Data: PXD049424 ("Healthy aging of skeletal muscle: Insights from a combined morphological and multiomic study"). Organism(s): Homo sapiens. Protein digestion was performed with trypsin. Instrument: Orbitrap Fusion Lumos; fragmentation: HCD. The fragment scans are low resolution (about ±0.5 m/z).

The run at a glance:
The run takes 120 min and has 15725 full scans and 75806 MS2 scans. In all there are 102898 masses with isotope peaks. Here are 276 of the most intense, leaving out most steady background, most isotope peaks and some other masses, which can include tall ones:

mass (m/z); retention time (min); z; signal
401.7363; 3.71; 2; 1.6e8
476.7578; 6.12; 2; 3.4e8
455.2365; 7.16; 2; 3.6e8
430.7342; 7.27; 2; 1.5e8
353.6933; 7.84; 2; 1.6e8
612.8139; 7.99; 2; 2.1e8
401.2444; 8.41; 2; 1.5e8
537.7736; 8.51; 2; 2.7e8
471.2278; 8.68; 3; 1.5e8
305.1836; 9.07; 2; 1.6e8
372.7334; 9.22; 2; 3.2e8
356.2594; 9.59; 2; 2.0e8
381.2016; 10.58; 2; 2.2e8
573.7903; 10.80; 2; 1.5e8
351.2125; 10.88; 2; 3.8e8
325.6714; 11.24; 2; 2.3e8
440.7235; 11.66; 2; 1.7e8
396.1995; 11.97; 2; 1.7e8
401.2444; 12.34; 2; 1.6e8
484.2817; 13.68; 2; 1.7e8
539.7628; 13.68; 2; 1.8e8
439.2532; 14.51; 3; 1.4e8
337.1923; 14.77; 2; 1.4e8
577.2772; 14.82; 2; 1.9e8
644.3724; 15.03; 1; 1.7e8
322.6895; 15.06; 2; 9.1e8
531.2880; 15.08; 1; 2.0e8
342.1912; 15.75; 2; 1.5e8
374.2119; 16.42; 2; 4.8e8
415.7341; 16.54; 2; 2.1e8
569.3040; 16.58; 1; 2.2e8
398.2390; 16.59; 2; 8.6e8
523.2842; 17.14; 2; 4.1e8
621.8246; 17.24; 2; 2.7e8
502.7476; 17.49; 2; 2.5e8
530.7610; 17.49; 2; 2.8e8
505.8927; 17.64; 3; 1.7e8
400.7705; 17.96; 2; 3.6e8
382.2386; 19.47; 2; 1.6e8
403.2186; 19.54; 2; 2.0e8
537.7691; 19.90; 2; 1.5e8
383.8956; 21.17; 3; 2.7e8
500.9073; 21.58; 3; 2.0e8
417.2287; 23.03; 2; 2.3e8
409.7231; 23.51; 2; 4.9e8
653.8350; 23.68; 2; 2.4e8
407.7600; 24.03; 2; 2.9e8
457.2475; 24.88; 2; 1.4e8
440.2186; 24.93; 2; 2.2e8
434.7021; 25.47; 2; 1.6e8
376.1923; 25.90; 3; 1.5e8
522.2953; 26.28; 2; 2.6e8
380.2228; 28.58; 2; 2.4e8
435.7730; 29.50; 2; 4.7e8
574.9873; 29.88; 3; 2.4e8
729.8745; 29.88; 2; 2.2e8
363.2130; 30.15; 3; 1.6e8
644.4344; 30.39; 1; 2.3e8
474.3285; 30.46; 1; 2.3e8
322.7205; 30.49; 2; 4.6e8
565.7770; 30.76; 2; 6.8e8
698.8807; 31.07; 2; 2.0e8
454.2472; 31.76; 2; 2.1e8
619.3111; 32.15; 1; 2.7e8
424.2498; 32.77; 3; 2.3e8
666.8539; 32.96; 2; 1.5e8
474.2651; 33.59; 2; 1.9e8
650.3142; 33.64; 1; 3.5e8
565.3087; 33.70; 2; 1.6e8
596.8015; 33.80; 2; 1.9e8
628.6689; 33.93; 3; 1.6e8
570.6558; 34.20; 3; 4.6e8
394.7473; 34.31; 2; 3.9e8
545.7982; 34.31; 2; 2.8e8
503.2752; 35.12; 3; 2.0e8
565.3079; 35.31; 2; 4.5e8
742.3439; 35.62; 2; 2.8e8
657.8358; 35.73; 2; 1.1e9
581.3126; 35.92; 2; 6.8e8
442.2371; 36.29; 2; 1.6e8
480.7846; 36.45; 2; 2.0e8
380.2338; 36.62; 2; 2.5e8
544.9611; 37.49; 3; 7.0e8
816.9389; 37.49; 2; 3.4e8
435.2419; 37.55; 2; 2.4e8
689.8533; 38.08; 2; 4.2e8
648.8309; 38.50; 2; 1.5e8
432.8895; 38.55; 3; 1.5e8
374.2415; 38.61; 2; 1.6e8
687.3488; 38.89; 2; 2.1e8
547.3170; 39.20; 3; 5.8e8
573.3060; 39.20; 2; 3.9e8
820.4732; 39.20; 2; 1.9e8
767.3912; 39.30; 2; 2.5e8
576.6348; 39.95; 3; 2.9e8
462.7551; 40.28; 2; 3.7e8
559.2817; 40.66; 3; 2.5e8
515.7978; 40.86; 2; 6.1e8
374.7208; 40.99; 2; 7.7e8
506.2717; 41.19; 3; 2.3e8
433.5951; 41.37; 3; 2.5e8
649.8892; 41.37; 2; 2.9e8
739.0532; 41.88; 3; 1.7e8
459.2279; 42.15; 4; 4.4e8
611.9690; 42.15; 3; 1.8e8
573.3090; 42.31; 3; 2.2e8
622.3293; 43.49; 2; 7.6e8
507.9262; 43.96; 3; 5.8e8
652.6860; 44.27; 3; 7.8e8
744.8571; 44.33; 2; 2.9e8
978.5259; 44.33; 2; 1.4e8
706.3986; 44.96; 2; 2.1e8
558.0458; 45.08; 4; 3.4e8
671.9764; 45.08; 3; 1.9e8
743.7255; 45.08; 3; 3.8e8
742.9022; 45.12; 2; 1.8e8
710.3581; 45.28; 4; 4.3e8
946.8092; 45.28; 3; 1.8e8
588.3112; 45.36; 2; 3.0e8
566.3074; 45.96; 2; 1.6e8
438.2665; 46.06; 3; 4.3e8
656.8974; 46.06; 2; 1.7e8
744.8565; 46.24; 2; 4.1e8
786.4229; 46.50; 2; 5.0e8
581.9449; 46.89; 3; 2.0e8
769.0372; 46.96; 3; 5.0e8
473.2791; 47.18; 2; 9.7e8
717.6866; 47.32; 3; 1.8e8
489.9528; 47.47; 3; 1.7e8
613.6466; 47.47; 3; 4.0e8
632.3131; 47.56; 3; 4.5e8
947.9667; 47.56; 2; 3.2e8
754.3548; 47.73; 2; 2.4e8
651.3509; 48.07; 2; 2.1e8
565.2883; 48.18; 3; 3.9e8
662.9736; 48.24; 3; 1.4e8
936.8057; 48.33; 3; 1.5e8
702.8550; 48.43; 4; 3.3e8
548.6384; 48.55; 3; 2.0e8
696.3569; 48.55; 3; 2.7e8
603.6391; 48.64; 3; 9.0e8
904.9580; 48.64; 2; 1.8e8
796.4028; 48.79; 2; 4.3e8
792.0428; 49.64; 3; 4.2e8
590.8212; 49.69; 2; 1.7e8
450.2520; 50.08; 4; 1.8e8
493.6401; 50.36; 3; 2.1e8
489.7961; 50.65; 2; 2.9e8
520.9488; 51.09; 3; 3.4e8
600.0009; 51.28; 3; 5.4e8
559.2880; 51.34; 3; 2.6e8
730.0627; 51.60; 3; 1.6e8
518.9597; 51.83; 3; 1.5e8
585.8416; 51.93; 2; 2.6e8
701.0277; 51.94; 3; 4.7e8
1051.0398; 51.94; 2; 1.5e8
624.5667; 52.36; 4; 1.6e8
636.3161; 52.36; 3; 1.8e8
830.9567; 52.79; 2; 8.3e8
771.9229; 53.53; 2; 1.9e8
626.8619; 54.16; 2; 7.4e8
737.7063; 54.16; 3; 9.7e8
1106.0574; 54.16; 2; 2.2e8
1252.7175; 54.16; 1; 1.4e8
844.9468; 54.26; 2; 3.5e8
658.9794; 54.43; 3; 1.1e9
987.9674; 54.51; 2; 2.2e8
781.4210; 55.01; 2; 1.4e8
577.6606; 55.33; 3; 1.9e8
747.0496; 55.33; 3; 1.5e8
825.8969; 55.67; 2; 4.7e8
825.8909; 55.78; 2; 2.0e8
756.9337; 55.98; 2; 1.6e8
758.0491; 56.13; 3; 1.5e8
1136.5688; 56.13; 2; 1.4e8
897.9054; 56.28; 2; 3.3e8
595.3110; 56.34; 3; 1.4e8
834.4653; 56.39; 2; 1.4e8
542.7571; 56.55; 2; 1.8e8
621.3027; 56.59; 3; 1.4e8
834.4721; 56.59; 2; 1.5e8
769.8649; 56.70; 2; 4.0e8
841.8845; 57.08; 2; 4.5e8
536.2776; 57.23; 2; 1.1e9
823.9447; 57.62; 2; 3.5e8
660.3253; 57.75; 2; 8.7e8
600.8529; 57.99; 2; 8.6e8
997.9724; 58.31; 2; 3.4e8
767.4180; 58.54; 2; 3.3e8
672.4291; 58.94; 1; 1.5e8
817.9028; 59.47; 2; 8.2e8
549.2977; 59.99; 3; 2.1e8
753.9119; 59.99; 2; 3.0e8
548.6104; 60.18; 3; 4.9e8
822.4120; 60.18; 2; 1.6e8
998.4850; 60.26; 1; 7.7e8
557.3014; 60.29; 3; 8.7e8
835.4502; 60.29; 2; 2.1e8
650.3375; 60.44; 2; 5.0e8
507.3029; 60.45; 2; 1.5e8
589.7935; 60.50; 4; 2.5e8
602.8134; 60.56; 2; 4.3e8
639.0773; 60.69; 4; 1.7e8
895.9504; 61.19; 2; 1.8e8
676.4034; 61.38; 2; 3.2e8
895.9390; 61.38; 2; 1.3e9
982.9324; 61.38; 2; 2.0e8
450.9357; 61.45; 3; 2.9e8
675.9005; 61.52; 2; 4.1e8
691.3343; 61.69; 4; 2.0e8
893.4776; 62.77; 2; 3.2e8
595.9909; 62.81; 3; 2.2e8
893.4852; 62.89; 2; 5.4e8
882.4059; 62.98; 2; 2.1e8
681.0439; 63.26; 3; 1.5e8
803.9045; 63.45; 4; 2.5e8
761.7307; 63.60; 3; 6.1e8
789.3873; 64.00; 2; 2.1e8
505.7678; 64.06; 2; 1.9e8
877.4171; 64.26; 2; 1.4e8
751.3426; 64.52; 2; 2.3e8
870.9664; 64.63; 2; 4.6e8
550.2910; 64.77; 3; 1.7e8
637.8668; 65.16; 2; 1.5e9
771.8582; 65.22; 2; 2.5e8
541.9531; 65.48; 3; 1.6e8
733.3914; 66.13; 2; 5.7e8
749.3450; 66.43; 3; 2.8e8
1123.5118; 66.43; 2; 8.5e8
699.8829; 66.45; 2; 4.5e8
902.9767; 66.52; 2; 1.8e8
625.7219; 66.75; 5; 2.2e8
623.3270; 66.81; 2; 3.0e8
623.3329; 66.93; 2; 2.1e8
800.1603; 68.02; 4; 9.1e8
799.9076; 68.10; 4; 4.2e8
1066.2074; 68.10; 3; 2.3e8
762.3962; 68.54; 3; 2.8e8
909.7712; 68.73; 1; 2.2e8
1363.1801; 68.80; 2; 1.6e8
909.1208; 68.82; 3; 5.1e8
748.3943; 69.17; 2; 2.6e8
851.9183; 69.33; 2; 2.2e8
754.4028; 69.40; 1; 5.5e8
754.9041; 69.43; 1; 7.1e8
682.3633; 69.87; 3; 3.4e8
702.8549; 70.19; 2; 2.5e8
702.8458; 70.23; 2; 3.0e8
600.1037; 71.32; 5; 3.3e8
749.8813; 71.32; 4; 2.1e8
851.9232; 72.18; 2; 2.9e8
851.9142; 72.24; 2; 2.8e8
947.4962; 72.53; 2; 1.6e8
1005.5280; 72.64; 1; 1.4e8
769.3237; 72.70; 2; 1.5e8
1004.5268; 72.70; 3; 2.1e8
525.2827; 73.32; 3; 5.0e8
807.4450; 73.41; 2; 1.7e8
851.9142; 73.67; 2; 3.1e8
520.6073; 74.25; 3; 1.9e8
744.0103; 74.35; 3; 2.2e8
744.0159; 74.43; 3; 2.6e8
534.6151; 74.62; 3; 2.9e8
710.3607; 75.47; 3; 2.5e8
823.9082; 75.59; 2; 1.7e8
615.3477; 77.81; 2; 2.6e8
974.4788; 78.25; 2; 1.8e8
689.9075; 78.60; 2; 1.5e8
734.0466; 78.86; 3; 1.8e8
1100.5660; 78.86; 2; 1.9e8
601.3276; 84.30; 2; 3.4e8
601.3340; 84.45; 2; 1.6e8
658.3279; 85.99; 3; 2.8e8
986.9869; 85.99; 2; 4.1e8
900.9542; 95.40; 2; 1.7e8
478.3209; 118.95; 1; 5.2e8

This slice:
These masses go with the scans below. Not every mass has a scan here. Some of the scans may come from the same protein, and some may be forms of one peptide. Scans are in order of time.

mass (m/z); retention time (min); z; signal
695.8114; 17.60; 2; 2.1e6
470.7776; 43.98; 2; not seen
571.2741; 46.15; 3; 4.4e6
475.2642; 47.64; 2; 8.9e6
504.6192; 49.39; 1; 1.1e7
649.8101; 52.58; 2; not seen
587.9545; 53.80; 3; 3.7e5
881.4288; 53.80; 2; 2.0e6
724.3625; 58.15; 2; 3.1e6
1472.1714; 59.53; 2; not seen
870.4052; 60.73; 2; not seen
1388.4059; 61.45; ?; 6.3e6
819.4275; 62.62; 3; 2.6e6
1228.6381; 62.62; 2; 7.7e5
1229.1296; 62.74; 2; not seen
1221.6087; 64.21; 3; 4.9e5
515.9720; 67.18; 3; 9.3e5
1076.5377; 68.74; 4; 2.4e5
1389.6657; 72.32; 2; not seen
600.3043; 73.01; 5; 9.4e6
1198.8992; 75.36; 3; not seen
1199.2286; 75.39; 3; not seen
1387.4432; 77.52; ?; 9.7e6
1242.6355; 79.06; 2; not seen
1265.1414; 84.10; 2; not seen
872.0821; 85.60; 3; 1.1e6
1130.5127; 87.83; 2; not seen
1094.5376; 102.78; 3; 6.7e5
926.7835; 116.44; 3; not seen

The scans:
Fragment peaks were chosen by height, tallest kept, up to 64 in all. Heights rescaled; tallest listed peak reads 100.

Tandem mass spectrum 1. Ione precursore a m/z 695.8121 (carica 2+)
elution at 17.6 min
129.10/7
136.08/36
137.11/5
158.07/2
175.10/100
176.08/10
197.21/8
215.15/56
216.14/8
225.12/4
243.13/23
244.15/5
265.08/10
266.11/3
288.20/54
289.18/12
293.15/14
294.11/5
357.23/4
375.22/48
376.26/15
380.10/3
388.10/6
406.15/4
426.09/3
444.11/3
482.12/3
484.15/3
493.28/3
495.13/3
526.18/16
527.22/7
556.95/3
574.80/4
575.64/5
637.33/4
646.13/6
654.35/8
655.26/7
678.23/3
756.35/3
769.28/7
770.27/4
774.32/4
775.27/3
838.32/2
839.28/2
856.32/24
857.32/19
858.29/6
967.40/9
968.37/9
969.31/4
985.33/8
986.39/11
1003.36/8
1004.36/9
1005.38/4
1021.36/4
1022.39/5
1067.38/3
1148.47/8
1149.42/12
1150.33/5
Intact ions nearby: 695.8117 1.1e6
Matches: {"EIYESDKC[Trioxidation]SIR": "90%"}
Source protein: Titin (TTN, Q8WZ42)
Peak annotations: 175.10 [y1 +R] | 288.20 [y2 +I] | 375.22 [y3 +S] | 526.18 [y4 +C[Trioxidation]] | 654.35 [y5 +K] | 769.28 [y6 +D] | 856.32 [y7 +S] | 985.33 [y8 +E] | 493.28 [y8++] | 1148.47 [y9 +Y] | 574.80 [y9++] | 243.13 [b2 +EI] | 406.15 [b3 +Y] | 158.07 [y1-NH3] | 357.23 [y3-H2O] | 637.33 [y5-NH3] | 838.32 [y7-H2O] | 839.28 [y7-NH3] | 967.40 [y8-H2O] | 968.37 [y8-NH3] | 225.12 [b2-H2O] | 388.10 [b3-H2O] | 215.15 [a2] | 136.08 [immonium Y] | 376.26 [y3 isotope] | 527.22 [y4 isotope] | 770.27 [y6 isotope] | 969.31 [y8-NH3 isotope]

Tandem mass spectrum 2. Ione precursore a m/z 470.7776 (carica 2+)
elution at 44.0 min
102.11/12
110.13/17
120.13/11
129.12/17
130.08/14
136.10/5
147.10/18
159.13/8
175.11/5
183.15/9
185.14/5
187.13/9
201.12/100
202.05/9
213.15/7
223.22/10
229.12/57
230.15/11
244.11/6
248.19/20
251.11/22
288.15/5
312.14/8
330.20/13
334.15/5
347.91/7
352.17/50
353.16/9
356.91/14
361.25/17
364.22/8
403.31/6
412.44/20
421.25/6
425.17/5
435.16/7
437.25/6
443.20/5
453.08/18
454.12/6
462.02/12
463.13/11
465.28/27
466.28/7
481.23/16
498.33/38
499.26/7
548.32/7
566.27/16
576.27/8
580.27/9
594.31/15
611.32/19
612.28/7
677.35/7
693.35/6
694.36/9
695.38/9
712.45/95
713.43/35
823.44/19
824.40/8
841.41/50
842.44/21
Matches: {"VETLHITK": "99%"}
Source protein: Titin (TTN, Q8WZ42)
Peak annotations: 147.10 [y1 +K] | 248.19 [y2 +T] | 361.25 [y3 +I] | 498.33 [y4 +H] | 611.32 [y5 +L] | 712.45 [y6 +T] | 356.91 [y6++] | 841.41 [y7 +E] | 421.25 [y7++] | 229.12 [b2 +VE] | 330.20 [b3 +T] | 443.20 [b4 +L] | 580.27 [b5 +H] | 693.35 [b6 +I] | 129.12 [y1-H2O] | 823.44 [y7-H2O] | 312.14 [b3-H2O] | 425.17 [b4-H2O] | 201.12 [a2] | 462.02 [prec-H2O++] | 110.13 [immonium H] | 499.26 [y4 isotope] | 612.28 [y5 isotope] | 713.43 [y6 isotope] | 842.44 [y7 isotope]

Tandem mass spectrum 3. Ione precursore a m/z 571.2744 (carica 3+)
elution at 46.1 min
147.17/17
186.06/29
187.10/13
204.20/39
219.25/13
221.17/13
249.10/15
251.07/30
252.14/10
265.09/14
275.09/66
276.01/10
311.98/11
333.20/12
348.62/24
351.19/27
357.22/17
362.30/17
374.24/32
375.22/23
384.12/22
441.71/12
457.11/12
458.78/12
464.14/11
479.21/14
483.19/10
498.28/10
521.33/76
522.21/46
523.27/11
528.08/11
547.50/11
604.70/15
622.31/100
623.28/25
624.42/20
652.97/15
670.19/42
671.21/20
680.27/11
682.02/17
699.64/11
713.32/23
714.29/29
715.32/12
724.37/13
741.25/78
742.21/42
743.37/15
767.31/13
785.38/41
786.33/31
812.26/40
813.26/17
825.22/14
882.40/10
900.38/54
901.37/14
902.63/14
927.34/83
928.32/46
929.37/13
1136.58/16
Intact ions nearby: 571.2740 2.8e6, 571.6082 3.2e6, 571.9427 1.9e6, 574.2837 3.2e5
Matches: {"NVHFGDAADYTFVAGK": "99%"}
Source protein: Titin (TTN, Q8WZ42)
Peak annotations: 147.17 [y1 +K] | 204.20 [y2 +G] | 275.09 [y3 +A] | 374.24 [y4 +V] | 521.33 [y5 +F] | 622.31 [y6 +T] | 785.38 [y7 +Y] | 900.38 [y8 +D] | 351.19 [b3 +NVH] | 498.28 [b4 +F] | 741.25 [b7 +GDA] | 812.26 [b8 +A] | 927.34 [b9 +D] | 464.14 [b9++] | 357.22 [y4-NH3] | 882.40 [y8-H2O] | 441.71 [y8-H2O++] | 333.20 [b3-H2O] | 713.32 [a7] | 186.06 [a2 or y2-H2O] | 670.19 [b6 or b12++] | 623.28 [y6 isotope] | 742.21 [b7 isotope] | 813.26 [b8 isotope] | 901.37 [y8 isotope] | 928.32 [b9 isotope]

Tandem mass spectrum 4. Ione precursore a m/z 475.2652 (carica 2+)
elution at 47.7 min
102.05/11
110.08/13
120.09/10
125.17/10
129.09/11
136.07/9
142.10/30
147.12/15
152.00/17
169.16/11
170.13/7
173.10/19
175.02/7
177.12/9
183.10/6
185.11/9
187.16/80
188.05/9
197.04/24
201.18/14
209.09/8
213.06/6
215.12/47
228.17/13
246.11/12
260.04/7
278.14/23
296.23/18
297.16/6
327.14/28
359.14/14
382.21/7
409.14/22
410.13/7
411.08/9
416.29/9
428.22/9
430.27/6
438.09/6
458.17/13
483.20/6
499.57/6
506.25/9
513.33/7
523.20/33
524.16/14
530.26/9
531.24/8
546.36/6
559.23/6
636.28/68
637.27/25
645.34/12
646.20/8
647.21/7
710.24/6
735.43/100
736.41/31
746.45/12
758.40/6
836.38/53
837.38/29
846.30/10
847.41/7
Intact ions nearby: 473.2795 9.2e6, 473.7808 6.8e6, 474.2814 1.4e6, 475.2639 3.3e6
Matches: {"LTVLNMMK": "99%"}
Source protein: Titin (TTN, Q8WZ42)
Peak annotations: 147.12 [y1 +K] | 278.14 [y2 +M] | 409.14 [y3 +M] | 523.20 [y4 +N] | 636.28 [y5 +L] | 735.43 [y6 +V] | 836.38 [y7 +T] | 215.12 [b2 +LT] | 129.09 [y1-H2O] | 260.04 [y2-H2O] | 197.04 [b2-H2O] | 296.23 [b3-H2O] | 187.16 [a2] | 513.33 [a5] | 410.13 [y3 isotope] | 524.16 [y4 isotope] | 637.27 [y5 isotope] | 736.41 [y6 isotope] | 837.38 [y7 isotope]

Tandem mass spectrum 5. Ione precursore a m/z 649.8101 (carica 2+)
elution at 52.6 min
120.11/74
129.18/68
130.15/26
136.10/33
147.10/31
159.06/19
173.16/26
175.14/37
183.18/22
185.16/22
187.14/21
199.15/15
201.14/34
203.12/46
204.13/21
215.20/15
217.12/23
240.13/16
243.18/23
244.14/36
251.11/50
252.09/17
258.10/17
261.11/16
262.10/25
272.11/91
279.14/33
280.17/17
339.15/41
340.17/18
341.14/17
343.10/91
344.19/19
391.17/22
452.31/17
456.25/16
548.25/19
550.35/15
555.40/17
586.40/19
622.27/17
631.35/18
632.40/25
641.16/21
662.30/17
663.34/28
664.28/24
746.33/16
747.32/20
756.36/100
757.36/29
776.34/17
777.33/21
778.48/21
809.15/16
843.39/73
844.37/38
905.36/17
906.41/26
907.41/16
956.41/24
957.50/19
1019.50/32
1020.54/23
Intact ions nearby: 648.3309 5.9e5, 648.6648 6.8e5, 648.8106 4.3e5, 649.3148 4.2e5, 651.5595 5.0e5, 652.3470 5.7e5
Matches: {"[Formyl]-DGAALSPSPNWR": "85%", "another sequence or form": "15%"}
Source protein: Titin (TTN, Q8WZ42)
Peak annotations: 175.14 [y1 +R] | 756.36 [y6] | 843.39 [y7 +S] | 956.41 [y8 +L] | 201.14 [b2 +[Formyl]-DG] | 272.11 [b3 +A] | 343.10 [b4 +A] | 456.25 [b5 +L] | 622.27 [b7-H2O] | 244.14 [a3] | 159.06 [immonium W] | 757.36 [y6 isotope] | 844.37 [y7 isotope] | 957.50 [y8 isotope]

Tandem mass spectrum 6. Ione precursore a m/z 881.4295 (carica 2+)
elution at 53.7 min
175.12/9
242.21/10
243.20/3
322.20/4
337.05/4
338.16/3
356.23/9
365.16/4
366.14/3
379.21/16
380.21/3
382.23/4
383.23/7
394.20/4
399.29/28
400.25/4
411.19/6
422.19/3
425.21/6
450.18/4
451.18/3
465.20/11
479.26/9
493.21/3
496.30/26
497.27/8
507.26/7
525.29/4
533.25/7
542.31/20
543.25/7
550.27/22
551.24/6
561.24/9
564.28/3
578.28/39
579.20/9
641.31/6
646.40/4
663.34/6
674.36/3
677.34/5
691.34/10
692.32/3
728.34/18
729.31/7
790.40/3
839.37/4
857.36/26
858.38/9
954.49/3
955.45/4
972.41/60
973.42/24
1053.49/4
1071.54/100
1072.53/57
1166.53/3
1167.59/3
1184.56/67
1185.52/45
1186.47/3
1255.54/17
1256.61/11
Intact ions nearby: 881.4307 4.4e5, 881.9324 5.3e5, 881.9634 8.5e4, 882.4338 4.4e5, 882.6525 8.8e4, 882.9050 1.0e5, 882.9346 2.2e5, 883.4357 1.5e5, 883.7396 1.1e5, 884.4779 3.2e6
Matches: {"IKNC[Trioxidation]AIVDESVYGFR": "90%"}
Source protein: Titin (TTN, Q8WZ42)
Peak annotations: 175.12 [y1 +R] | 322.20 [y2 +F] | 379.21 [y3 +G] | 542.31 [y4 +Y] | 641.31 [y5 +V] | 728.34 [y6 +S] | 857.36 [y7 +E] | 972.41 [y8 +D] | 1071.54 [y9 +V] | 1184.56 [y10 +I] | 1255.54 [y11 +A] | 242.21 [b2 +IK] | 356.23 [b3 +N] | 507.26 [b4 +C[Trioxidation]] | 578.28 [b5 +A] | 691.34 [b6 +I] | 790.40 [b7 +V] | 525.29 [y4-NH3] | 839.37 [y7-H2O] | 954.49 [y8-H2O] | 955.45 [y8-NH3] | 1053.49 [y9-H2O] | 1166.53 [y10-H2O] | 561.24 [b5-NH3] | 674.36 [b6-NH3] | 479.26 [a4] | 550.27 [a5] | 663.34 [a6] | 380.21 [y3 isotope] | 543.25 [y4 isotope] | 579.20 [b5 isotope] | 692.32 [b6 isotope] | 729.31 [y6 isotope] | 858.38 [y7 isotope] | 973.42 [y8 isotope] | 1072.53 [y9 isotope] | 1185.52 [y10 isotope] | 1256.61 [y11 isotope]

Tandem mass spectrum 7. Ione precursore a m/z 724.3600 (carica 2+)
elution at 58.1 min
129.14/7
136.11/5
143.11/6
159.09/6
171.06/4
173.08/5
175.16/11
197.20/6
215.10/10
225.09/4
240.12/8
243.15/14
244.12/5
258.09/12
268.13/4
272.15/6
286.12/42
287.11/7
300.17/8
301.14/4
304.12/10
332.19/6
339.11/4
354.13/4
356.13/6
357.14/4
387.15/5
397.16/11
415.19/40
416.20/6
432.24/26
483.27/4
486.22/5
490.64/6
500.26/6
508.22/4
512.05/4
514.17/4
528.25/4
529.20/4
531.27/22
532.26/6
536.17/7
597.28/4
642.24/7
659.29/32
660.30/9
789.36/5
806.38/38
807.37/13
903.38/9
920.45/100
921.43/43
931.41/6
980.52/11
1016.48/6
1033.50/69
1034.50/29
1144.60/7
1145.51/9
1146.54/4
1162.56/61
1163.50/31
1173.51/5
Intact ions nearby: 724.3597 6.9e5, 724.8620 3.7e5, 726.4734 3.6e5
Matches: {"DGIEINFQVQER": "99%"}
Source protein: Titin (TTN, Q8WZ42)
Peak annotations: 175.16 [y1 +R] | 304.12 [y2 +E] | 432.24 [y3 +Q] | 531.27 [y4 +V] | 659.29 [y5 +Q] | 806.38 [y6 +F] | 920.45 [y7 +N] | 1033.50 [y8 +I] | 1162.56 [y9 +E] | 173.08 [b2 +DG] | 286.12 [b3 +I] | 415.19 [b4 +E] | 528.25 [b5 +I] | 642.24 [b6 +N] | 514.17 [y4-NH3] | 903.38 [y7-NH3] | 1145.51 [y9-NH3] | 268.13 [b3-H2O] | 397.16 [b4-H2O] | 258.09 [a3] | 387.15 [a4] | 500.26 [a5] | 416.20 [b4 isotope] | 532.26 [y4 isotope] | 660.30 [y5 isotope] | 807.37 [y6 isotope] | 921.43 [y7 isotope] | 1034.50 [y8 isotope] | 1146.54 [y9-NH3 isotope] | 1163.50 [y9 isotope]

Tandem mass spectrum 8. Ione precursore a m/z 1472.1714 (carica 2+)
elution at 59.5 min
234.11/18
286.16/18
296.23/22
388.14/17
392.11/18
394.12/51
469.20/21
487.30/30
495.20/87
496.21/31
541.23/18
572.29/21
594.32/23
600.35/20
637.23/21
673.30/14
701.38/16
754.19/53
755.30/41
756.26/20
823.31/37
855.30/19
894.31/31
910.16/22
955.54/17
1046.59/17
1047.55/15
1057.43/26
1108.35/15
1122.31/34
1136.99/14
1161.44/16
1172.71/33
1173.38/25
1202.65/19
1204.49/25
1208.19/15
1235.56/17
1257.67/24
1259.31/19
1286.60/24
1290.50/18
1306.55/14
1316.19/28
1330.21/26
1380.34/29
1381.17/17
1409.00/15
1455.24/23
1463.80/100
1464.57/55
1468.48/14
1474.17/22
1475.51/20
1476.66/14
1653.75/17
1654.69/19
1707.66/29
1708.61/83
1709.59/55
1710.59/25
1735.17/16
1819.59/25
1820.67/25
Matches: {"LTVLNMMKDDEGKYTFYAGENMTSGK": "90%"}
Source protein: Titin (TTN, Q8WZ42)
Peak annotations: 392.11 [y4] | 637.23 [y6 +NM] | 823.31 [y8 +GE] | 894.31 [y9 +A] | 1057.43 [y10 +Y] | 1204.49 [y11 +F] | 1468.48 [y13 +YT] | 1653.75 [y15 +GK] | 1259.31 [y22++] | 541.23 [b5] | 1046.59 [b9] | 1161.44 [b10 +D] | 1290.50 [b11 +E] | 1475.51 [b13 +GK] | 296.23 [b3-H2O] | 286.16 [a3] | 1476.66 [b13 isotope] | 1654.69 [y15 isotope]

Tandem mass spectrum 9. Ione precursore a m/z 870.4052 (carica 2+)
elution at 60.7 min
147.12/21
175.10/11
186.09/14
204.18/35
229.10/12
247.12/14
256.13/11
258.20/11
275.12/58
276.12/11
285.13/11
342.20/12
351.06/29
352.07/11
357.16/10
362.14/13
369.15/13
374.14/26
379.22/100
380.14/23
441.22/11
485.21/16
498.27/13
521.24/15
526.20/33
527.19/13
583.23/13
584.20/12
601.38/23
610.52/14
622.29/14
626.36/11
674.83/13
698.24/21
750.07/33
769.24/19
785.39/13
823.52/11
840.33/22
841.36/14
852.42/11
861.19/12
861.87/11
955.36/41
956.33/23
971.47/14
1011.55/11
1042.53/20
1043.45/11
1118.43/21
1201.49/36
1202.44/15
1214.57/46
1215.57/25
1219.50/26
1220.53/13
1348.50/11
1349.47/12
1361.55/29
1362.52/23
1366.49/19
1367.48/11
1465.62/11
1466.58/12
Against scan 3, the neutral mass is about 27.99 Da heavier. Recurring here: that scan's y1, y2, y3, y4, y5, y6 and y7. Moved by the same mass: scan 3's b3 to 379.22, b4 to 526.20, b7 to 769.24, b8 to 840.33, b9 to 955.36.
Matches: {"[Formyl]-NVHFGDAADYTFVAGK": "70%", "another sequence or form": "30%"}
Source protein: Titin (TTN, Q8WZ42), if the peptide is right
Peak annotations: 147.12 [y1 +K] | 204.18 [y2 +G] | 275.12 [y3 +A] | 374.14 [y4 +V] | 521.24 [y5 +F] | 622.29 [y6 +T] | 785.39 [y7 +Y] | 971.47 [y9 +AD] | 1042.53 [y10 +A] | 1214.57 [y12 +GD] | 1361.55 [y13 +F] | 750.07 [y14++ +H] | 379.22 [b3 +[Formyl]-NVH] | 526.20 [b4 +F] | 583.23 [b5 +G] | 698.24 [b6 +D] | 769.24 [b7 +A] | 840.33 [b8 +A] | 955.36 [b9 +D] | 1118.43 [b10 +Y] | 1219.50 [b11 +T] | 1366.49 [b12 +F] | 1465.62 [b13 +V] | 186.09 [y2-H2O] | 258.20 [y3-NH3] | 357.16 [y4-NH3] | 362.14 [b3-NH3] | 1201.49 [b11-H2O] | 1348.50 [b12-H2O] | 1349.47 [b12-NH3] | 351.06 [a3] | 498.27 [a4] | 380.14 [b3 isotope] | 527.19 [b4 isotope] | 841.36 [b8 isotope] | 956.33 [b9 isotope] | 1043.45 [y10 isotope] | 1215.57 [y12 isotope] | 1220.53 [b11 isotope] | 1362.52 [y13 isotope] | 1367.48 [b12 isotope] | 1466.58 [b13 isotope]

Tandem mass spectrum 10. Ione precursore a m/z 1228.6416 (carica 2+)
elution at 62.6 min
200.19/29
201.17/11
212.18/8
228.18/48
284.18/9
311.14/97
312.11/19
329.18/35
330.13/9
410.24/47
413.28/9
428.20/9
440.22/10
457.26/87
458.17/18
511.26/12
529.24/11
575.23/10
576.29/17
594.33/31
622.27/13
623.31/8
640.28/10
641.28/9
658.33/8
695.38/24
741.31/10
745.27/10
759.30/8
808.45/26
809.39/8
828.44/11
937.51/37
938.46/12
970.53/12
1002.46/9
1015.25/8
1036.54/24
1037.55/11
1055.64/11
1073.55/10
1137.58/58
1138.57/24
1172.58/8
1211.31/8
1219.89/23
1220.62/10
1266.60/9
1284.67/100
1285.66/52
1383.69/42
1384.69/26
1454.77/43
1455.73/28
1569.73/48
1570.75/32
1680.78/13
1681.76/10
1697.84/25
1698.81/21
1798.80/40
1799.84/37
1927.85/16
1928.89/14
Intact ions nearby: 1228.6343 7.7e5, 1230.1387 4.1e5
Matches: {"NLTVTETQDAVFTVELTHPNVK": "99%"}
Source protein: Titin (TTN, Q8WZ42)
Peak annotations: 457.26 [y4] | 594.33 [y5 +H] | 695.38 [y6 +T] | 808.45 [y7 +L] | 937.51 [y8 +E] | 1036.54 [y9 +V] | 1137.58 [y10 +T] | 1284.67 [y11 +F] | 1383.69 [y12 +V] | 1454.77 [y13 +A] | 1569.73 [y14 +D] | 1697.84 [y15 +Q] | 1798.80 [y16 +T] | 1927.85 [y17 +E] | 1015.25 [y18++ +T] | 329.18 [b3 +NLT] | 428.20 [b4 +V] | 529.24 [b5 +T] | 658.33 [b6 +E] | 759.30 [b7 +T] | 1002.46 [b9 +QD] | 1073.55 [b10 +A] | 1172.58 [b11 +V] | 440.22 [y4-NH3] | 576.29 [y5-H2O] | 1266.60 [y11-H2O] | 1680.78 [y15-NH3] | 311.14 [b3-H2O] | 410.24 [b4-H2O] | 511.26 [b5-H2O] | 640.28 [b6-H2O] | 741.31 [b7-H2O] | 200.19 [a2] | 228.18 [b2 or y2-H2O] | 1055.64 [y19-H2O++ or b10-H2O] | 1219.89 [prec-H2O++] | 1220.62 [prec-NH3++] | 458.17 [y4 isotope] | 809.39 [y7 isotope] | 938.46 [y8 isotope] | 1037.55 [y9 isotope] | 1138.57 [y10 isotope] | 1285.66 [y11 isotope] | 1384.69 [y12 isotope] | 1455.73 [y13 isotope] | 1570.75 [y14 isotope] | 1681.76 [y15-NH3 isotope] | 1698.81 [y15 isotope] | 1799.84 [y16 isotope] | 1928.89 [y17 isotope]

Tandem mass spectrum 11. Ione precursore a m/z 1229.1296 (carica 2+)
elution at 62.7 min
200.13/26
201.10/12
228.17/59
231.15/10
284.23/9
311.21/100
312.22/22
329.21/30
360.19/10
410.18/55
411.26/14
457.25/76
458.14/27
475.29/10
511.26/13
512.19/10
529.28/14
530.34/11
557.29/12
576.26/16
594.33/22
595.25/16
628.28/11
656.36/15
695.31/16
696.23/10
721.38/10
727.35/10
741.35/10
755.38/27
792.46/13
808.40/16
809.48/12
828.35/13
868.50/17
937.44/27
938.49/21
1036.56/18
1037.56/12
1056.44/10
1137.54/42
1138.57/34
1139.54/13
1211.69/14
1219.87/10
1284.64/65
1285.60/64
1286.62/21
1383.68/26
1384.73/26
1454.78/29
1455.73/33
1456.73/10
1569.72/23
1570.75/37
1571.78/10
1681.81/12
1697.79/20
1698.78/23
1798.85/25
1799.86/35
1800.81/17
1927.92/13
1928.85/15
Relative to scan 10, this peptide measures about 0.98 Da heavier. Recurring here: scan 10's y7, y8, y9, y10, y11, y12, y13 and y14.
Matches: {"NLTVTETQ[Deamidated]DAVFTVELTHPNVK": "55%", "NLTVTETQDAVFTVELTHPNVK at M+1": "5%", "another sequence or form": "40%"}
Deamidation and a 13C precursor both add about 1 Da.
Source protein: Titin (TTN, Q8WZ42), if the peptide is right
Peak annotations (best match): 360.19 [y3 +NVK] | 457.25 [y4 +P] | 594.33 [y5 +H] | 695.31 [y6 +T] | 808.40 [y7 +L] | 937.44 [y8 +E] | 1036.56 [y9 +V] | 1137.54 [y10 +T] | 1284.64 [y11 +F] | 1383.68 [y12 +V] | 1454.78 [y13 +A] | 1569.72 [y14 +D] | 1698.78 [y15 +Q[Deamidated]] | 1799.86 [y16 +T] | 228.17 [b2 +NL] | 329.21 [b3 +T] | 529.28 [b5 +VT] | 576.26 [y5-H2O] | 1681.81 [y15-NH3] | 311.21 [b3-H2O] | 410.18 [b4-H2O] | 511.26 [b5-H2O] | 741.35 [b7-H2O] | 1056.44 [b10-H2O] | 200.13 [a2] | 458.14 [y4 isotope] | 696.23 [y6 isotope] | 1037.56 [y9 isotope] | 1138.57 [y10 isotope] | 1285.60 [y11 isotope] | 1384.73 [y12 isotope] | 1455.73 [y13 isotope] | 1800.81 [y16 isotope]

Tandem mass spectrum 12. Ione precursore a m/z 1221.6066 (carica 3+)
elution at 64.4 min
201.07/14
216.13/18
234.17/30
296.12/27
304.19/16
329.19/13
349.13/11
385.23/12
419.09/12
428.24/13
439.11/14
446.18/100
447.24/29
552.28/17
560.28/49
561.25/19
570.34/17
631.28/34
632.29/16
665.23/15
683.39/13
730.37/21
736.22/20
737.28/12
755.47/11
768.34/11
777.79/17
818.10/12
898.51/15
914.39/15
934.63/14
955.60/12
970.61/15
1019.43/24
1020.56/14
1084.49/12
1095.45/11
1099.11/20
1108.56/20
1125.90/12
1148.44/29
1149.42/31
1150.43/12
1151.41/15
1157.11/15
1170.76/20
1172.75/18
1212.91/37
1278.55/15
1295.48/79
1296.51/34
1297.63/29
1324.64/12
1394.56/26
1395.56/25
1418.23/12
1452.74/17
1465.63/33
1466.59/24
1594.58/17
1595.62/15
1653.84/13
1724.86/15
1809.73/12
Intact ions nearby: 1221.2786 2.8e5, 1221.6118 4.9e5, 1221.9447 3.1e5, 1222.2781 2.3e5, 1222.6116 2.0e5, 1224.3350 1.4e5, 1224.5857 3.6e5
Matches: {"LTVAGGAISKPLTDQTVAESQEAVFEC[Carbamidomethyl]EVANPDSK at M+1": "90%"}
Source protein: Titin (TTN, Q8WZ42)
Peak annotations: 234.17 [y2 +SK] | 349.13 [y3 +D] | 446.18 [y4 +P] | 560.28 [y5 +N] | 631.28 [y6 +A] | 730.37 [y7 +V] | 1019.43 [y9 +C[Carbamidomethyl]E] | 1148.44 [y10 +E] | 1295.48 [y11 +F] | 1394.56 [y12 +V] | 1465.63 [y13 +A] | 1594.58 [y14 +E] | 1809.73 [y16 +SQ] | 385.23 [b4] | 570.34 [b7 +GGA] | 683.39 [b8 +I] | 898.51 [b10 +SK] | 1108.56 [b12 +PL] | 1324.64 [b14 +TD] | 1452.74 [b15 +Q] | 970.61 [b20++] | 1099.11 [b22++ +QE] | 216.13 [y2-H2O] | 428.24 [y4-H2O] | 1278.55 [y11-NH3] | 296.12 [b3-H2O] | 552.28 [b7-H2O] | 818.10 [b17-H2O++] | 447.24 [y4 isotope] | 561.25 [y5 isotope] | 632.29 [y6 isotope] | 1020.56 [y9 isotope] | 1296.51 [y11 isotope] | 1395.56 [y12 isotope] | 1595.62 [y14 isotope]

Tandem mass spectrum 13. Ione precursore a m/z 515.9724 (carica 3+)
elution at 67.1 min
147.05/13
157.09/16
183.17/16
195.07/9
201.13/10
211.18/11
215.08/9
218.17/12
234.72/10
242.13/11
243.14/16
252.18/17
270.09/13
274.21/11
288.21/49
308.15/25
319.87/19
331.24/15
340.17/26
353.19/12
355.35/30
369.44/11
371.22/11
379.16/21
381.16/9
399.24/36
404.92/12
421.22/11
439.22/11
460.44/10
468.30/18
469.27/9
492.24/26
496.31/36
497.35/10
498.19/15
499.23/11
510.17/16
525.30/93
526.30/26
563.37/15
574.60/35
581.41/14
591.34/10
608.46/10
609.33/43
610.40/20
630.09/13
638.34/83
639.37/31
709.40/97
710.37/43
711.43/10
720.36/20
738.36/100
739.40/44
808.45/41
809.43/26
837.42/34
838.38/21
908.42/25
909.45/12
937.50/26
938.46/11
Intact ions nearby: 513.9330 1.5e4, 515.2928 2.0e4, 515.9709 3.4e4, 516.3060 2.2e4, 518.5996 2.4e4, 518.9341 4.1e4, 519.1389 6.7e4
Matches: {"[Formyl]-KIEPLEVALGHLAK": "85%", "another sequence or form": "15%"}
Source protein: Titin (TTN, Q8WZ42)
Peak annotations: 147.05 [y1 +K] | 218.17 [y2 +A] | 331.24 [y3 +L] | 468.30 [y4 +H] | 234.72 [y4++] | 525.30 [y5 +G] | 638.34 [y6 +L] | 319.87 [y6++] | 709.40 [y7 +A] | 355.35 [y7++] | 808.45 [y8 +V] | 404.92 [y8++] | 937.50 [y9 +E] | 574.60 [y11++ +PL] | 157.09 [b1 +[Formyl]-K] | 270.09 [b2 +I] | 399.24 [b3 +E] | 496.31 [b4 +P] | 609.33 [b5 +L] | 738.36 [b6 +E] | 837.42 [b7 +V] | 908.42 [b8 +A] | 608.46 [b11++ +LGH] | 201.13 [y2-NH3] | 381.16 [b3-H2O] | 591.34 [b5-H2O] | 720.36 [b6-H2O] | 242.13 [a2] | 371.22 [a3] | 510.17 [prec-H2O+++] | 497.35 [b4 isotope] | 526.30 [y5 isotope] | 610.40 [b5 isotope] | 639.37 [y6 isotope] | 710.37 [y7 isotope] | 739.40 [b6 isotope] | 809.43 [y8 isotope] | 838.38 [b7 isotope] | 909.45 [b8 isotope] | 938.46 [y9 isotope]

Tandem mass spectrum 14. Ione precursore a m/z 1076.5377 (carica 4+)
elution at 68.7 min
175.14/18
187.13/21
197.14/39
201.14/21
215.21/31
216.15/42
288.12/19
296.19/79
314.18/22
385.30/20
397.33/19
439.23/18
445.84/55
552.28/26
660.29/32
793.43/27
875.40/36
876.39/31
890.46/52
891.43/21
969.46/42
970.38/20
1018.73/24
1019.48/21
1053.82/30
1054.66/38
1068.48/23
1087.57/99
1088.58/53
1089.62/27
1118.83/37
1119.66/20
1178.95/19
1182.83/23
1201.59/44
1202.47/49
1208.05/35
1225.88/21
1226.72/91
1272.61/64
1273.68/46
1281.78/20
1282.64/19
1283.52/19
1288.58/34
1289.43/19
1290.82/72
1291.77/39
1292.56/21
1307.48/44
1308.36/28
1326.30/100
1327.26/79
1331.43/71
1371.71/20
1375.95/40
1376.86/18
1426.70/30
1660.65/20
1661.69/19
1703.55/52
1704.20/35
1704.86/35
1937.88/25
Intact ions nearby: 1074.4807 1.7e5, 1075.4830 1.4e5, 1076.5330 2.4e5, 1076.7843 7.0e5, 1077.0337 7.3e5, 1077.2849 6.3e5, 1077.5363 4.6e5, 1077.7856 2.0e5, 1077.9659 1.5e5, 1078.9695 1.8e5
Matches: {"LTVAGGAISKPLTDQTVAESQEAVFEC[Carbamidomethyl]EVANPDSKGEWLR": "99%"}
Source protein: Titin (TTN, Q8WZ42)
Peak annotations: 175.14 [y1 +R] | 288.12 [y2 +L] | 660.29 [y5 +GEW] | 875.40 [y7 +SK] | 1087.57 [y9 +PD] | 1201.59 [y10 +N] | 1272.61 [y11 +A] | 1371.71 [y12 +V] | 1660.65 [y14 +C[Carbamidomethyl]E] | 1018.73 [y17++ +VFE] | 1118.83 [y19++ +EA] | 1182.83 [y20++ +Q] | 1225.88 [y21++ +S] | 1290.82 [y22++ +E] | 1326.30 [y23++ +A] | 1375.95 [y24++ +V] | 1703.55 [y30++] | 1178.95 [y31+++ +K] | 215.21 [b2 +LT] | 314.18 [b3 +V] | 385.30 [b4 +A] | 1281.78 [y22-H2O++] | 197.14 [b2-H2O] | 296.19 [b3-H2O] | 552.28 [b7-H2O] | 187.13 [a2] | 1088.58 [y9 isotope] | 1273.68 [y11 isotope] | 1661.69 [y14 isotope]

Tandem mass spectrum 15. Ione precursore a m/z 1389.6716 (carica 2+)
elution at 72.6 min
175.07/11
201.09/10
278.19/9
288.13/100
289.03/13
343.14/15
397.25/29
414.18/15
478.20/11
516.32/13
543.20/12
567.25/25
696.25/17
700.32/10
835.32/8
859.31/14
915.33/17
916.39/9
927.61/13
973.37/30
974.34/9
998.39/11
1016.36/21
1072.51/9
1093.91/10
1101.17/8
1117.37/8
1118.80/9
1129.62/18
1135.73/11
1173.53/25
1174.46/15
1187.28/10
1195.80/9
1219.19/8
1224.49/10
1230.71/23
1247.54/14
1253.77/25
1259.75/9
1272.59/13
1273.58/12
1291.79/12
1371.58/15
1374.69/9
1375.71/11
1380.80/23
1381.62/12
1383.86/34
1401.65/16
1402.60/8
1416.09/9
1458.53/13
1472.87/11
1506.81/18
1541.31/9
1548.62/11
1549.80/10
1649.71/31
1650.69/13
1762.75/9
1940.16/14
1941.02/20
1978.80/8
Matches: {"DINAEEKDTITFEVTVNYEGISYK": "99%"}
Source protein: Titin (TTN, Q8WZ42)
Peak annotations: 397.25 [y3 +SYK] | 567.25 [y5 +GI] | 696.25 [y6 +E] | 859.31 [y7 +Y] | 973.37 [y8 +N] | 1072.51 [y9 +V] | 1173.53 [y10 +T] | 1272.59 [y11 +V] | 1401.65 [y12 +E] | 1548.62 [y13 +F] | 1649.71 [y14 +T] | 1762.75 [y15 +I] | 1978.80 [y17 +DT] | 1118.80 [y19++ +EK] | 343.14 [b3 +DIN] | 414.18 [b4 +A] | 543.20 [b5 +E] | 915.33 [b8 +EKD] | 1016.36 [b9 +T] | 1129.62 [b10 +I] | 998.39 [b9-H2O] | 201.09 [a2] | 1380.80 [prec-H2O++] | 916.39 [b8 isotope] | 974.34 [y8 isotope] | 1174.46 [y10 isotope] | 1273.58 [y11 isotope] | 1402.60 [y12 isotope] | 1549.80 [y13 isotope] | 1650.69 [y14 isotope]

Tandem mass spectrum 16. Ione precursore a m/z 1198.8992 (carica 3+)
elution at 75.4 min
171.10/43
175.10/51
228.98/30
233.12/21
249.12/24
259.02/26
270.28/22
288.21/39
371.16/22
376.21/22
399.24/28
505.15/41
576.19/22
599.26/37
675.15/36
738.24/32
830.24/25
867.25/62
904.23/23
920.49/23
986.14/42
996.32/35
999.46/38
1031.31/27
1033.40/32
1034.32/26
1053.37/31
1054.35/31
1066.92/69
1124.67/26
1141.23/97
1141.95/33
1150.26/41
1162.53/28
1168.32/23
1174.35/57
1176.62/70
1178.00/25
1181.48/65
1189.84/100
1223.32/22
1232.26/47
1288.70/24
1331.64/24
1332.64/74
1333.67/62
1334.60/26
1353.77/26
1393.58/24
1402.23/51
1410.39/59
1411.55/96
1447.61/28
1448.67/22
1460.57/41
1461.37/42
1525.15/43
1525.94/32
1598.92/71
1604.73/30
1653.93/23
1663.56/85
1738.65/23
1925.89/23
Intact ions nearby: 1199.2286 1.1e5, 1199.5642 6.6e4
Relative to scan 7, this peptide measures about 2146.97 Da heavier. Recurring here: scan 7's y1, y7, y8 and y9.
Matches: {"AVVEFEVN[Deamidated]EDDVDAHWYKDGIEINFQVQER": "50%", "AVVEFEVNEDDVDAHWYKDGIEINFQVQER at M+1": "35%"}
Deamidation and a 13C precursor both add about 1 Da.
Source protein: Titin (TTN, Q8WZ42)
Peak annotations (best match): 175.10 [y1 +R] | 920.49 [y7] | 1033.40 [y8 +I] | 1162.53 [y9 +E] | 1332.64 [y11 +GI] | 1447.61 [y12 +D] | 1738.65 [y14 +YK] | 1031.31 [y16++ +HW] | 1066.92 [y17++ +A] | 1124.67 [y18++ +D] | 1174.35 [y19++ +V] | 1353.77 [y22++ +EDD] | 1411.55 [y23++ +N[Deamidated]] | 1460.57 [y24++ +V] | 1525.15 [y25++ +E] | 1598.92 [y26++ +F] | 1663.56 [y27++ +E] | 171.10 [b2 +AV] | 270.28 [b3 +V] | 399.24 [b4 +E] | 675.15 [b6 +FE] | 1141.23 [b29+++] | 371.16 [a4] | 1034.32 [y8 isotope] | 1333.67 [y11 isotope] | 1448.67 [y12 isotope]

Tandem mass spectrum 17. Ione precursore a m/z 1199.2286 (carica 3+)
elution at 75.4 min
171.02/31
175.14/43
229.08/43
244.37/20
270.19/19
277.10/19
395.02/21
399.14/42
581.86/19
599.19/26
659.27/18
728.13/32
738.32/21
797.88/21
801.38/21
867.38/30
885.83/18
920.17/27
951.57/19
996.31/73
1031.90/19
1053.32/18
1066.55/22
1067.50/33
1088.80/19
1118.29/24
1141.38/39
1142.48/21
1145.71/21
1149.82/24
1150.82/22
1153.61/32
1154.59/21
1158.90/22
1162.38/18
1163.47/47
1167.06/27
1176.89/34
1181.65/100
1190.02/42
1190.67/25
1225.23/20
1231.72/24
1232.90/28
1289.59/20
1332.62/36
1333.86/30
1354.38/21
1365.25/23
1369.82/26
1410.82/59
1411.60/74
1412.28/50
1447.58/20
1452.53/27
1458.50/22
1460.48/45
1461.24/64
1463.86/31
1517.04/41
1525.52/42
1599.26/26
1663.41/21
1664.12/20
Matches: {"AVVEFEVN[Deamidated]EDDVDAHWYKDGIEINFQVQER at M+1": "60%", "AVVEFEVNEDDVDAHWYKDGIEIN[Deamidated]FQVQER at M+1": "20%", "another sequence or form": "20%"}
Source protein: Titin (TTN, Q8WZ42)
Peak annotations (best match): 175.14 [y1 +R] | 659.27 [y5] | 1162.38 [y9] | 581.86 [y9++] | 1332.62 [y11 +GI] | 1447.58 [y12 +D] | 1031.90 [y16++] | 1067.50 [y17++ +A] | 1231.72 [y20++ +DVD] | 1289.59 [y21++ +D] | 1411.60 [y23++ +N[Deamidated]E] | 1460.48 [y24++ +V] | 1525.52 [y25++ +E] | 1663.41 [y27++ +EF] | 171.02 [b2 +AV] | 270.19 [b3 +V] | 399.14 [b4 +E] | 920.17 [y7 or b16-H2O++]

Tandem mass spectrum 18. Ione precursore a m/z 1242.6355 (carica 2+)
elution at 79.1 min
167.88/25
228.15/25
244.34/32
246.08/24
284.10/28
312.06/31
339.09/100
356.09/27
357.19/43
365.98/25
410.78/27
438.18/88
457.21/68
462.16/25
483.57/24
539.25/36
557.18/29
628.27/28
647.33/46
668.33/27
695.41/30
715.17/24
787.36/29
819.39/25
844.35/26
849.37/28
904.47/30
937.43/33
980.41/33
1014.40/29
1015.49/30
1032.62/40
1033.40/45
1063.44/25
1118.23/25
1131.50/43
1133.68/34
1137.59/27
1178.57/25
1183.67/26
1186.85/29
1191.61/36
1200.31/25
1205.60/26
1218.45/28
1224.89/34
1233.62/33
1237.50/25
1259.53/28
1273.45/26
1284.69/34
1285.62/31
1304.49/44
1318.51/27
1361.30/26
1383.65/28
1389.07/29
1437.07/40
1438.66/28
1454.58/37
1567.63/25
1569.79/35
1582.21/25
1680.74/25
Against scan 10, this peptide measures about 27.99 Da heavier. Shared peaks include that scan's y6, y8, y10, y11, y12, y13, y14 and y18++. Moved by the same mass: scan 10's b3 to 357.19, b5 to 557.18, b7 to 787.36.
Matches: {"[Formyl]-NLTVTETQDAVFTVELTHPNVK": "75%", "NLT[Formyl]VTETQDAVFTVELTHPNVK": "10%"}
Positional isomers that this scan does not fully resolve.
Source protein: Titin (TTN, Q8WZ42)
Peak annotations (best match): 246.08 [y2 +VK] | 457.21 [y4 +PN] | 695.41 [y6 +TH] | 937.43 [y8 +EL] | 1137.59 [y10 +TV] | 1284.69 [y11 +F] | 1383.65 [y12 +V] | 1454.58 [y13 +A] | 1569.79 [y14 +D] | 849.37 [y15++ +Q] | 1015.49 [y18++ +TET] | 357.19 [b3 +[Formyl]-NLT] | 557.18 [b5 +VT] | 787.36 [b7 +ET] | 1680.74 [y15-NH3] | 339.09 [b3-H2O] | 438.18 [b4-H2O] | 539.25 [b5-H2O] | 668.33 [b6-H2O] | 228.15 [a2 or y2-H2O] | 1233.62 [prec-H2O++] | 1285.62 [y11 isotope]

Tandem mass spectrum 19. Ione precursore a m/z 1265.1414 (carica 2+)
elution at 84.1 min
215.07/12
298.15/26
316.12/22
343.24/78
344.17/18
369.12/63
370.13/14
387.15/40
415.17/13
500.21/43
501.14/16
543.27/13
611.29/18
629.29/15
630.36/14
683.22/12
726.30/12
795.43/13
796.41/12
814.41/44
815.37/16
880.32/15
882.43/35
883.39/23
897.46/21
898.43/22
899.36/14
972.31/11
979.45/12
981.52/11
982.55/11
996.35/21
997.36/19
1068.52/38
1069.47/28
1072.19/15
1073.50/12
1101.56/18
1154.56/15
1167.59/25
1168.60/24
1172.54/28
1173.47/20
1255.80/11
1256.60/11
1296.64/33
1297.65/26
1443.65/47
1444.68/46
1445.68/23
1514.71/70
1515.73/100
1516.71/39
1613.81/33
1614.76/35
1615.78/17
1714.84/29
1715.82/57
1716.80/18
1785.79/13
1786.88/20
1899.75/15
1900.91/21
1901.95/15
Matches: no reliable match

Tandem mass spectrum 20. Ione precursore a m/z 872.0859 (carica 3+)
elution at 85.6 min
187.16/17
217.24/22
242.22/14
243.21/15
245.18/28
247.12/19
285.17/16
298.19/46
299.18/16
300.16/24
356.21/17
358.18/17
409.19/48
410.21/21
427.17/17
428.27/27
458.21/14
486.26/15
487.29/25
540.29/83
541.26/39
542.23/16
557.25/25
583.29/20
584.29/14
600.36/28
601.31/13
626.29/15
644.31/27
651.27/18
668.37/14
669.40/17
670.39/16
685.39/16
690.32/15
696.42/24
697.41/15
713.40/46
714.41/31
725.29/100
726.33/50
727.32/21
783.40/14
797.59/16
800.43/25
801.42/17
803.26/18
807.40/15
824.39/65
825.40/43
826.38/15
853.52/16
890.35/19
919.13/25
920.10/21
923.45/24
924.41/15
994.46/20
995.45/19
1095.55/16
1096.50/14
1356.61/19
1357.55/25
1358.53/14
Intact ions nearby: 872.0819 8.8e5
Matches: {"LMLQNISPSDAGEYTAVVGQLEC[Trioxidation]K": "90%"}
Source protein: Titin (TTN, Q8WZ42)
Peak annotations: 298.19 [y2 +C[Trioxidation]K] | 427.17 [y3 +E] | 540.29 [y4 +L] | 668.37 [y5 +Q] | 725.29 [y6 +G] | 824.39 [y7 +V] | 923.45 [y8 +V] | 994.46 [y9 +A] | 1095.55 [y10 +T] | 245.18 [b2 +LM] | 358.18 [b3 +L] | 486.26 [b4 +Q] | 600.36 [b5 +N] | 713.40 [b6 +I] | 800.43 [b7 +S] | 1356.61 [b13] | 409.19 [y3-H2O] | 651.27 [y5-NH3] | 583.29 [b5-NH3] | 696.42 [b6-NH3] | 783.40 [b7-NH3] | 217.24 [a2] | 685.39 [a6 or y12-H2O++] | 541.26 [y4 isotope] | 601.31 [b5 isotope] | 726.33 [y6 isotope] | 801.42 [b7 isotope] | 825.40 [y7 isotope] | 924.41 [y8 isotope]

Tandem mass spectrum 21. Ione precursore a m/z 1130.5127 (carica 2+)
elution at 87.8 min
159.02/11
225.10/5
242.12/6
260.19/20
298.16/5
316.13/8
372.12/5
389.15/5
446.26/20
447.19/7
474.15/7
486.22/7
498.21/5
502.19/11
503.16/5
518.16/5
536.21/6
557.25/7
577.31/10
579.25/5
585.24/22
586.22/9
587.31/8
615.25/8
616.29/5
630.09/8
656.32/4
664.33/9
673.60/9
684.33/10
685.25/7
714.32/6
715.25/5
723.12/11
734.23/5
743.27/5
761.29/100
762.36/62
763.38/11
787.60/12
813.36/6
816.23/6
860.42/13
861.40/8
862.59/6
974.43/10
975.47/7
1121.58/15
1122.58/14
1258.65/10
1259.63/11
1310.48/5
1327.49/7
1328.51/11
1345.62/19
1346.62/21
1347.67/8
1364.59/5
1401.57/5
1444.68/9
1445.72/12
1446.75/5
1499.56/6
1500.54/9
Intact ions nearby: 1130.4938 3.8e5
Matches: {"TASFEC[Trioxidation]EVSHFNVPSMWLK": "90%"}
Source protein: Titin (TTN, Q8WZ42)
Peak annotations: 446.26 [y3 +WLK] | 577.31 [y4 +M] | 664.33 [y5 +S] | 761.29 [y6 +P] | 860.42 [y7 +V] | 974.43 [y8 +N] | 1121.58 [y9 +F] | 1258.65 [y10 +H] | 1345.62 [y11 +S] | 673.60 [y11++] | 1444.68 [y12 +V] | 723.12 [y12++] | 787.60 [y13++ +E] | 536.21 [b5] | 816.23 [b7 +C[Trioxidation]E] | 1499.56 [b13] | 242.12 [b3-H2O] | 389.15 [b4-H2O] | 518.16 [b5-H2O] | 260.19 [y2 or b3] | 159.02 [immonium W] | 447.19 [y3 isotope] | 762.36 [y6 isotope] | 861.40 [y7 isotope] | 975.47 [y8 isotope]

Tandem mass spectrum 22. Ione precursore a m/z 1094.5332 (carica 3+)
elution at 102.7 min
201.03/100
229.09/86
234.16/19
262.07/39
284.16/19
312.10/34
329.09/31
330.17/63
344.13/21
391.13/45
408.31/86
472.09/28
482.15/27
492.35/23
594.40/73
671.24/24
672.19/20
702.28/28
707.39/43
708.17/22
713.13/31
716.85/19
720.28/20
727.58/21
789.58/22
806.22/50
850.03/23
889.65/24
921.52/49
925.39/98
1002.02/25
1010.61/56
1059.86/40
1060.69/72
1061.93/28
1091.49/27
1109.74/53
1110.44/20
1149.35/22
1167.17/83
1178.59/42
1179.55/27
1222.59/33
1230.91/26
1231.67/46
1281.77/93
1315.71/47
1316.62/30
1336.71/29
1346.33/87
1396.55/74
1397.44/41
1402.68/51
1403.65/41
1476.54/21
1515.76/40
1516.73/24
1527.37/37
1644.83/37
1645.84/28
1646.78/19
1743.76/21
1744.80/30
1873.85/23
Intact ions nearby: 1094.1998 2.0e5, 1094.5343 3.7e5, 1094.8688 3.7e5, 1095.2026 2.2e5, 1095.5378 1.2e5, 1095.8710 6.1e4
Matches: {"DLTC[Carbamidomethyl]TETQN[Deamidated]VVFEVELSHSGIDVLWNFK": "70%", "DLTC[Carbamidomethyl]TETQ[Deamidated]NVVFEVELSHSGIDVLWNFK": "5%", "another sequence or form": "25%"}
Positional isomers that this scan does not fully resolve.
Source protein: Titin (TTN, Q8WZ42), if the peptide is right
Peak annotations (best match): 408.31 [y3 +NFK] | 594.40 [y4 +W] | 707.39 [y5 +L] | 921.52 [y7 +DV] | 1091.49 [y9 +GI] | 1178.59 [y10 +S] | 1315.71 [y11 +H] | 1402.68 [y12 +S] | 1515.76 [y13 +L] | 1644.83 [y14 +E] | 1743.76 [y15 +V] | 1010.61 [y17++ +FE] | 1059.86 [y18++ +V] | 1109.74 [y19++ +V] | 1167.17 [y20++ +N[Deamidated]] | 1230.91 [y21++ +Q] | 1281.77 [y22++ +T] | 1346.33 [y23++ +E] | 1396.55 [y24++ +T] | 1476.54 [y25++ +C[Carbamidomethyl]] | 1527.37 [y26++ +T] | 229.09 [b2 +DL] | 330.17 [b3 +T] | 720.28 [b6 +C[Carbamidomethyl]TE] | 472.09 [b4-H2O] | 702.28 [b6-H2O] | 201.03 [a2] | 1179.55 [y10 isotope] | 1316.62 [y11 isotope] | 1403.65 [y12 isotope] | 1516.73 [y13 isotope] | 1645.84 [y14 isotope]

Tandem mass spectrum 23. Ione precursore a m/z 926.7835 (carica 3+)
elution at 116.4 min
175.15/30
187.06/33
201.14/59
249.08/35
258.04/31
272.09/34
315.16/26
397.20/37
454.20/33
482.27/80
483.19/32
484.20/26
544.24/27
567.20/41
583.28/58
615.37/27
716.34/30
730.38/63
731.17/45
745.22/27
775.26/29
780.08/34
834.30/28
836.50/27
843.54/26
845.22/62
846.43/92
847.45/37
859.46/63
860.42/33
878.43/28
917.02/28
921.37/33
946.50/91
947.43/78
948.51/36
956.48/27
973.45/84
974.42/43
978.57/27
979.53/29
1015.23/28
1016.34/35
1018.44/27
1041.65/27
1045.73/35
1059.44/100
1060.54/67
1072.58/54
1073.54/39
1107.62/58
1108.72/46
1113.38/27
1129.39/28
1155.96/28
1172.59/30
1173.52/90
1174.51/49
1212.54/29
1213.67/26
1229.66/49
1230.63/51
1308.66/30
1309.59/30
Same neutral mass as scan 15, at another charge, but 44 min later. Shared peaks include scan 15's b9, b10, y3, y5, y7, y8, y9 and y10.
Matches: {"DINAEEKDTITFEVTVNYEGISYK": "90%"}
Source protein: Titin (TTN, Q8WZ42)
Peak annotations: 397.20 [y3 +SYK] | 567.20 [y5 +GI] | 859.46 [y7 +YE] | 973.45 [y8 +N] | 1072.58 [y9 +V] | 1173.52 [y10 +T] | 775.26 [y13++ +FEV] | 1016.34 [b9] | 1129.39 [b10 +I] | 1230.63 [b11 +T] | 956.48 [y8-NH3] | 1212.54 [b11-H2O] | 201.14 [a2] | 315.16 [a3] | 745.22 [b13-H2O++ or b13-NH3++] | 860.42 [y7 isotope] | 974.42 [y8 isotope] | 1073.54 [y9 isotope] | 1174.51 [y10 isotope] | 1213.67 [b11-H2O isotope]

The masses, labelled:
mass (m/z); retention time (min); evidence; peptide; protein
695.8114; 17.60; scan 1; EIYESDKC[Trioxidation]SIR; TTN
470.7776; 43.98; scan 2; VETLHITK; TTN
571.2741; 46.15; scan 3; NVHFGDAADYTFVAGK; TTN
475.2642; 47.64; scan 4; LTVLNMMK; TTN
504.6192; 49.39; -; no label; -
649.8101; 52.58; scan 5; [Formyl]-DGAALSPSPNWR; TTN
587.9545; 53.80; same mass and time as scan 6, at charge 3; IKNC[Trioxidation]AIVDESVYGFR; TTN
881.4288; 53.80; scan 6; IKNC[Trioxidation]AIVDESVYGFR; TTN
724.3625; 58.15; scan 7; DGIEINFQVQER; TTN
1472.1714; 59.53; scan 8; LTVLNMMKDDEGKYTFYAGENMTSGK; TTN
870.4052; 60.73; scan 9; [Formyl]-NVHFGDAADYTFVAGK (uncertain); TTN, if the peptide is right
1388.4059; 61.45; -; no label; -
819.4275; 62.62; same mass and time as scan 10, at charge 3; NLTVTETQDAVFTVELTHPNVK; TTN
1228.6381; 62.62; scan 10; NLTVTETQDAVFTVELTHPNVK; TTN
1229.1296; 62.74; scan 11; NLTVTETQ[Deamidated]DAVFTVELTHPNVK (uncertain); TTN, if the peptide is right
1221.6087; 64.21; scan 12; LTVAGGAISKPLTDQTVAESQEAVFEC[Carbamidomethyl]EVANPDSK at M+1; TTN
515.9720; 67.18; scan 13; [Formyl]-KIEPLEVALGHLAK; TTN
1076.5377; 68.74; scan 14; LTVAGGAISKPLTDQTVAESQEAVFEC[Carbamidomethyl]EVANPDSKGEWLR; TTN
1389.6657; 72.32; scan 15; DINAEEKDTITFEVTVNYEGISYK; TTN
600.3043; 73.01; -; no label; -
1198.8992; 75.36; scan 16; AVVEFEVN[Deamidated]EDDVDAHWYKDGIEINFQVQER (uncertain); TTN
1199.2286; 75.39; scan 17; AVVEFEVN[Deamidated]EDDVDAHWYKDGIEINFQVQER at M+1 (uncertain); TTN
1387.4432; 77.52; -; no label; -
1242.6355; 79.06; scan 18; [Formyl]-NLTVTETQDAVFTVELTHPNVK (site uncertain); TTN
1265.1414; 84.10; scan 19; no label; -
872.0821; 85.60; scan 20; LMLQNISPSDAGEYTAVVGQLEC[Trioxidation]K; TTN
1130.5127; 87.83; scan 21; TASFEC[Trioxidation]EVSHFNVPSMWLK; TTN
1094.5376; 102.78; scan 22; DLTC[Carbamidomethyl]TETQN[Deamidated]VVFEVELSHSGIDVLWNFK (uncertain); TTN, if the peptide is right
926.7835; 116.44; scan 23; DINAEEKDTITFEVTVNYEGISYK; TTN

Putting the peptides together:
- Scans 1, 2, 3, 4, 5, 6, 7, 8, 10, 12, 13, 14, 15, 16, 17, 18, 20, 21 and 23: 16 peptides of Titin (TTN, Q8WZ42). These scans cover residues 2589-2654, 2715-2736, 2766-2780, 2851-2874, 2879-2886, 2898-2916, 2977-3000, 3029-3044, 3164-3193, 4388-4401, 4422-4432 and 4514-4525 of its 34350 residues. Scans 9, 11 and 22 may belong here too.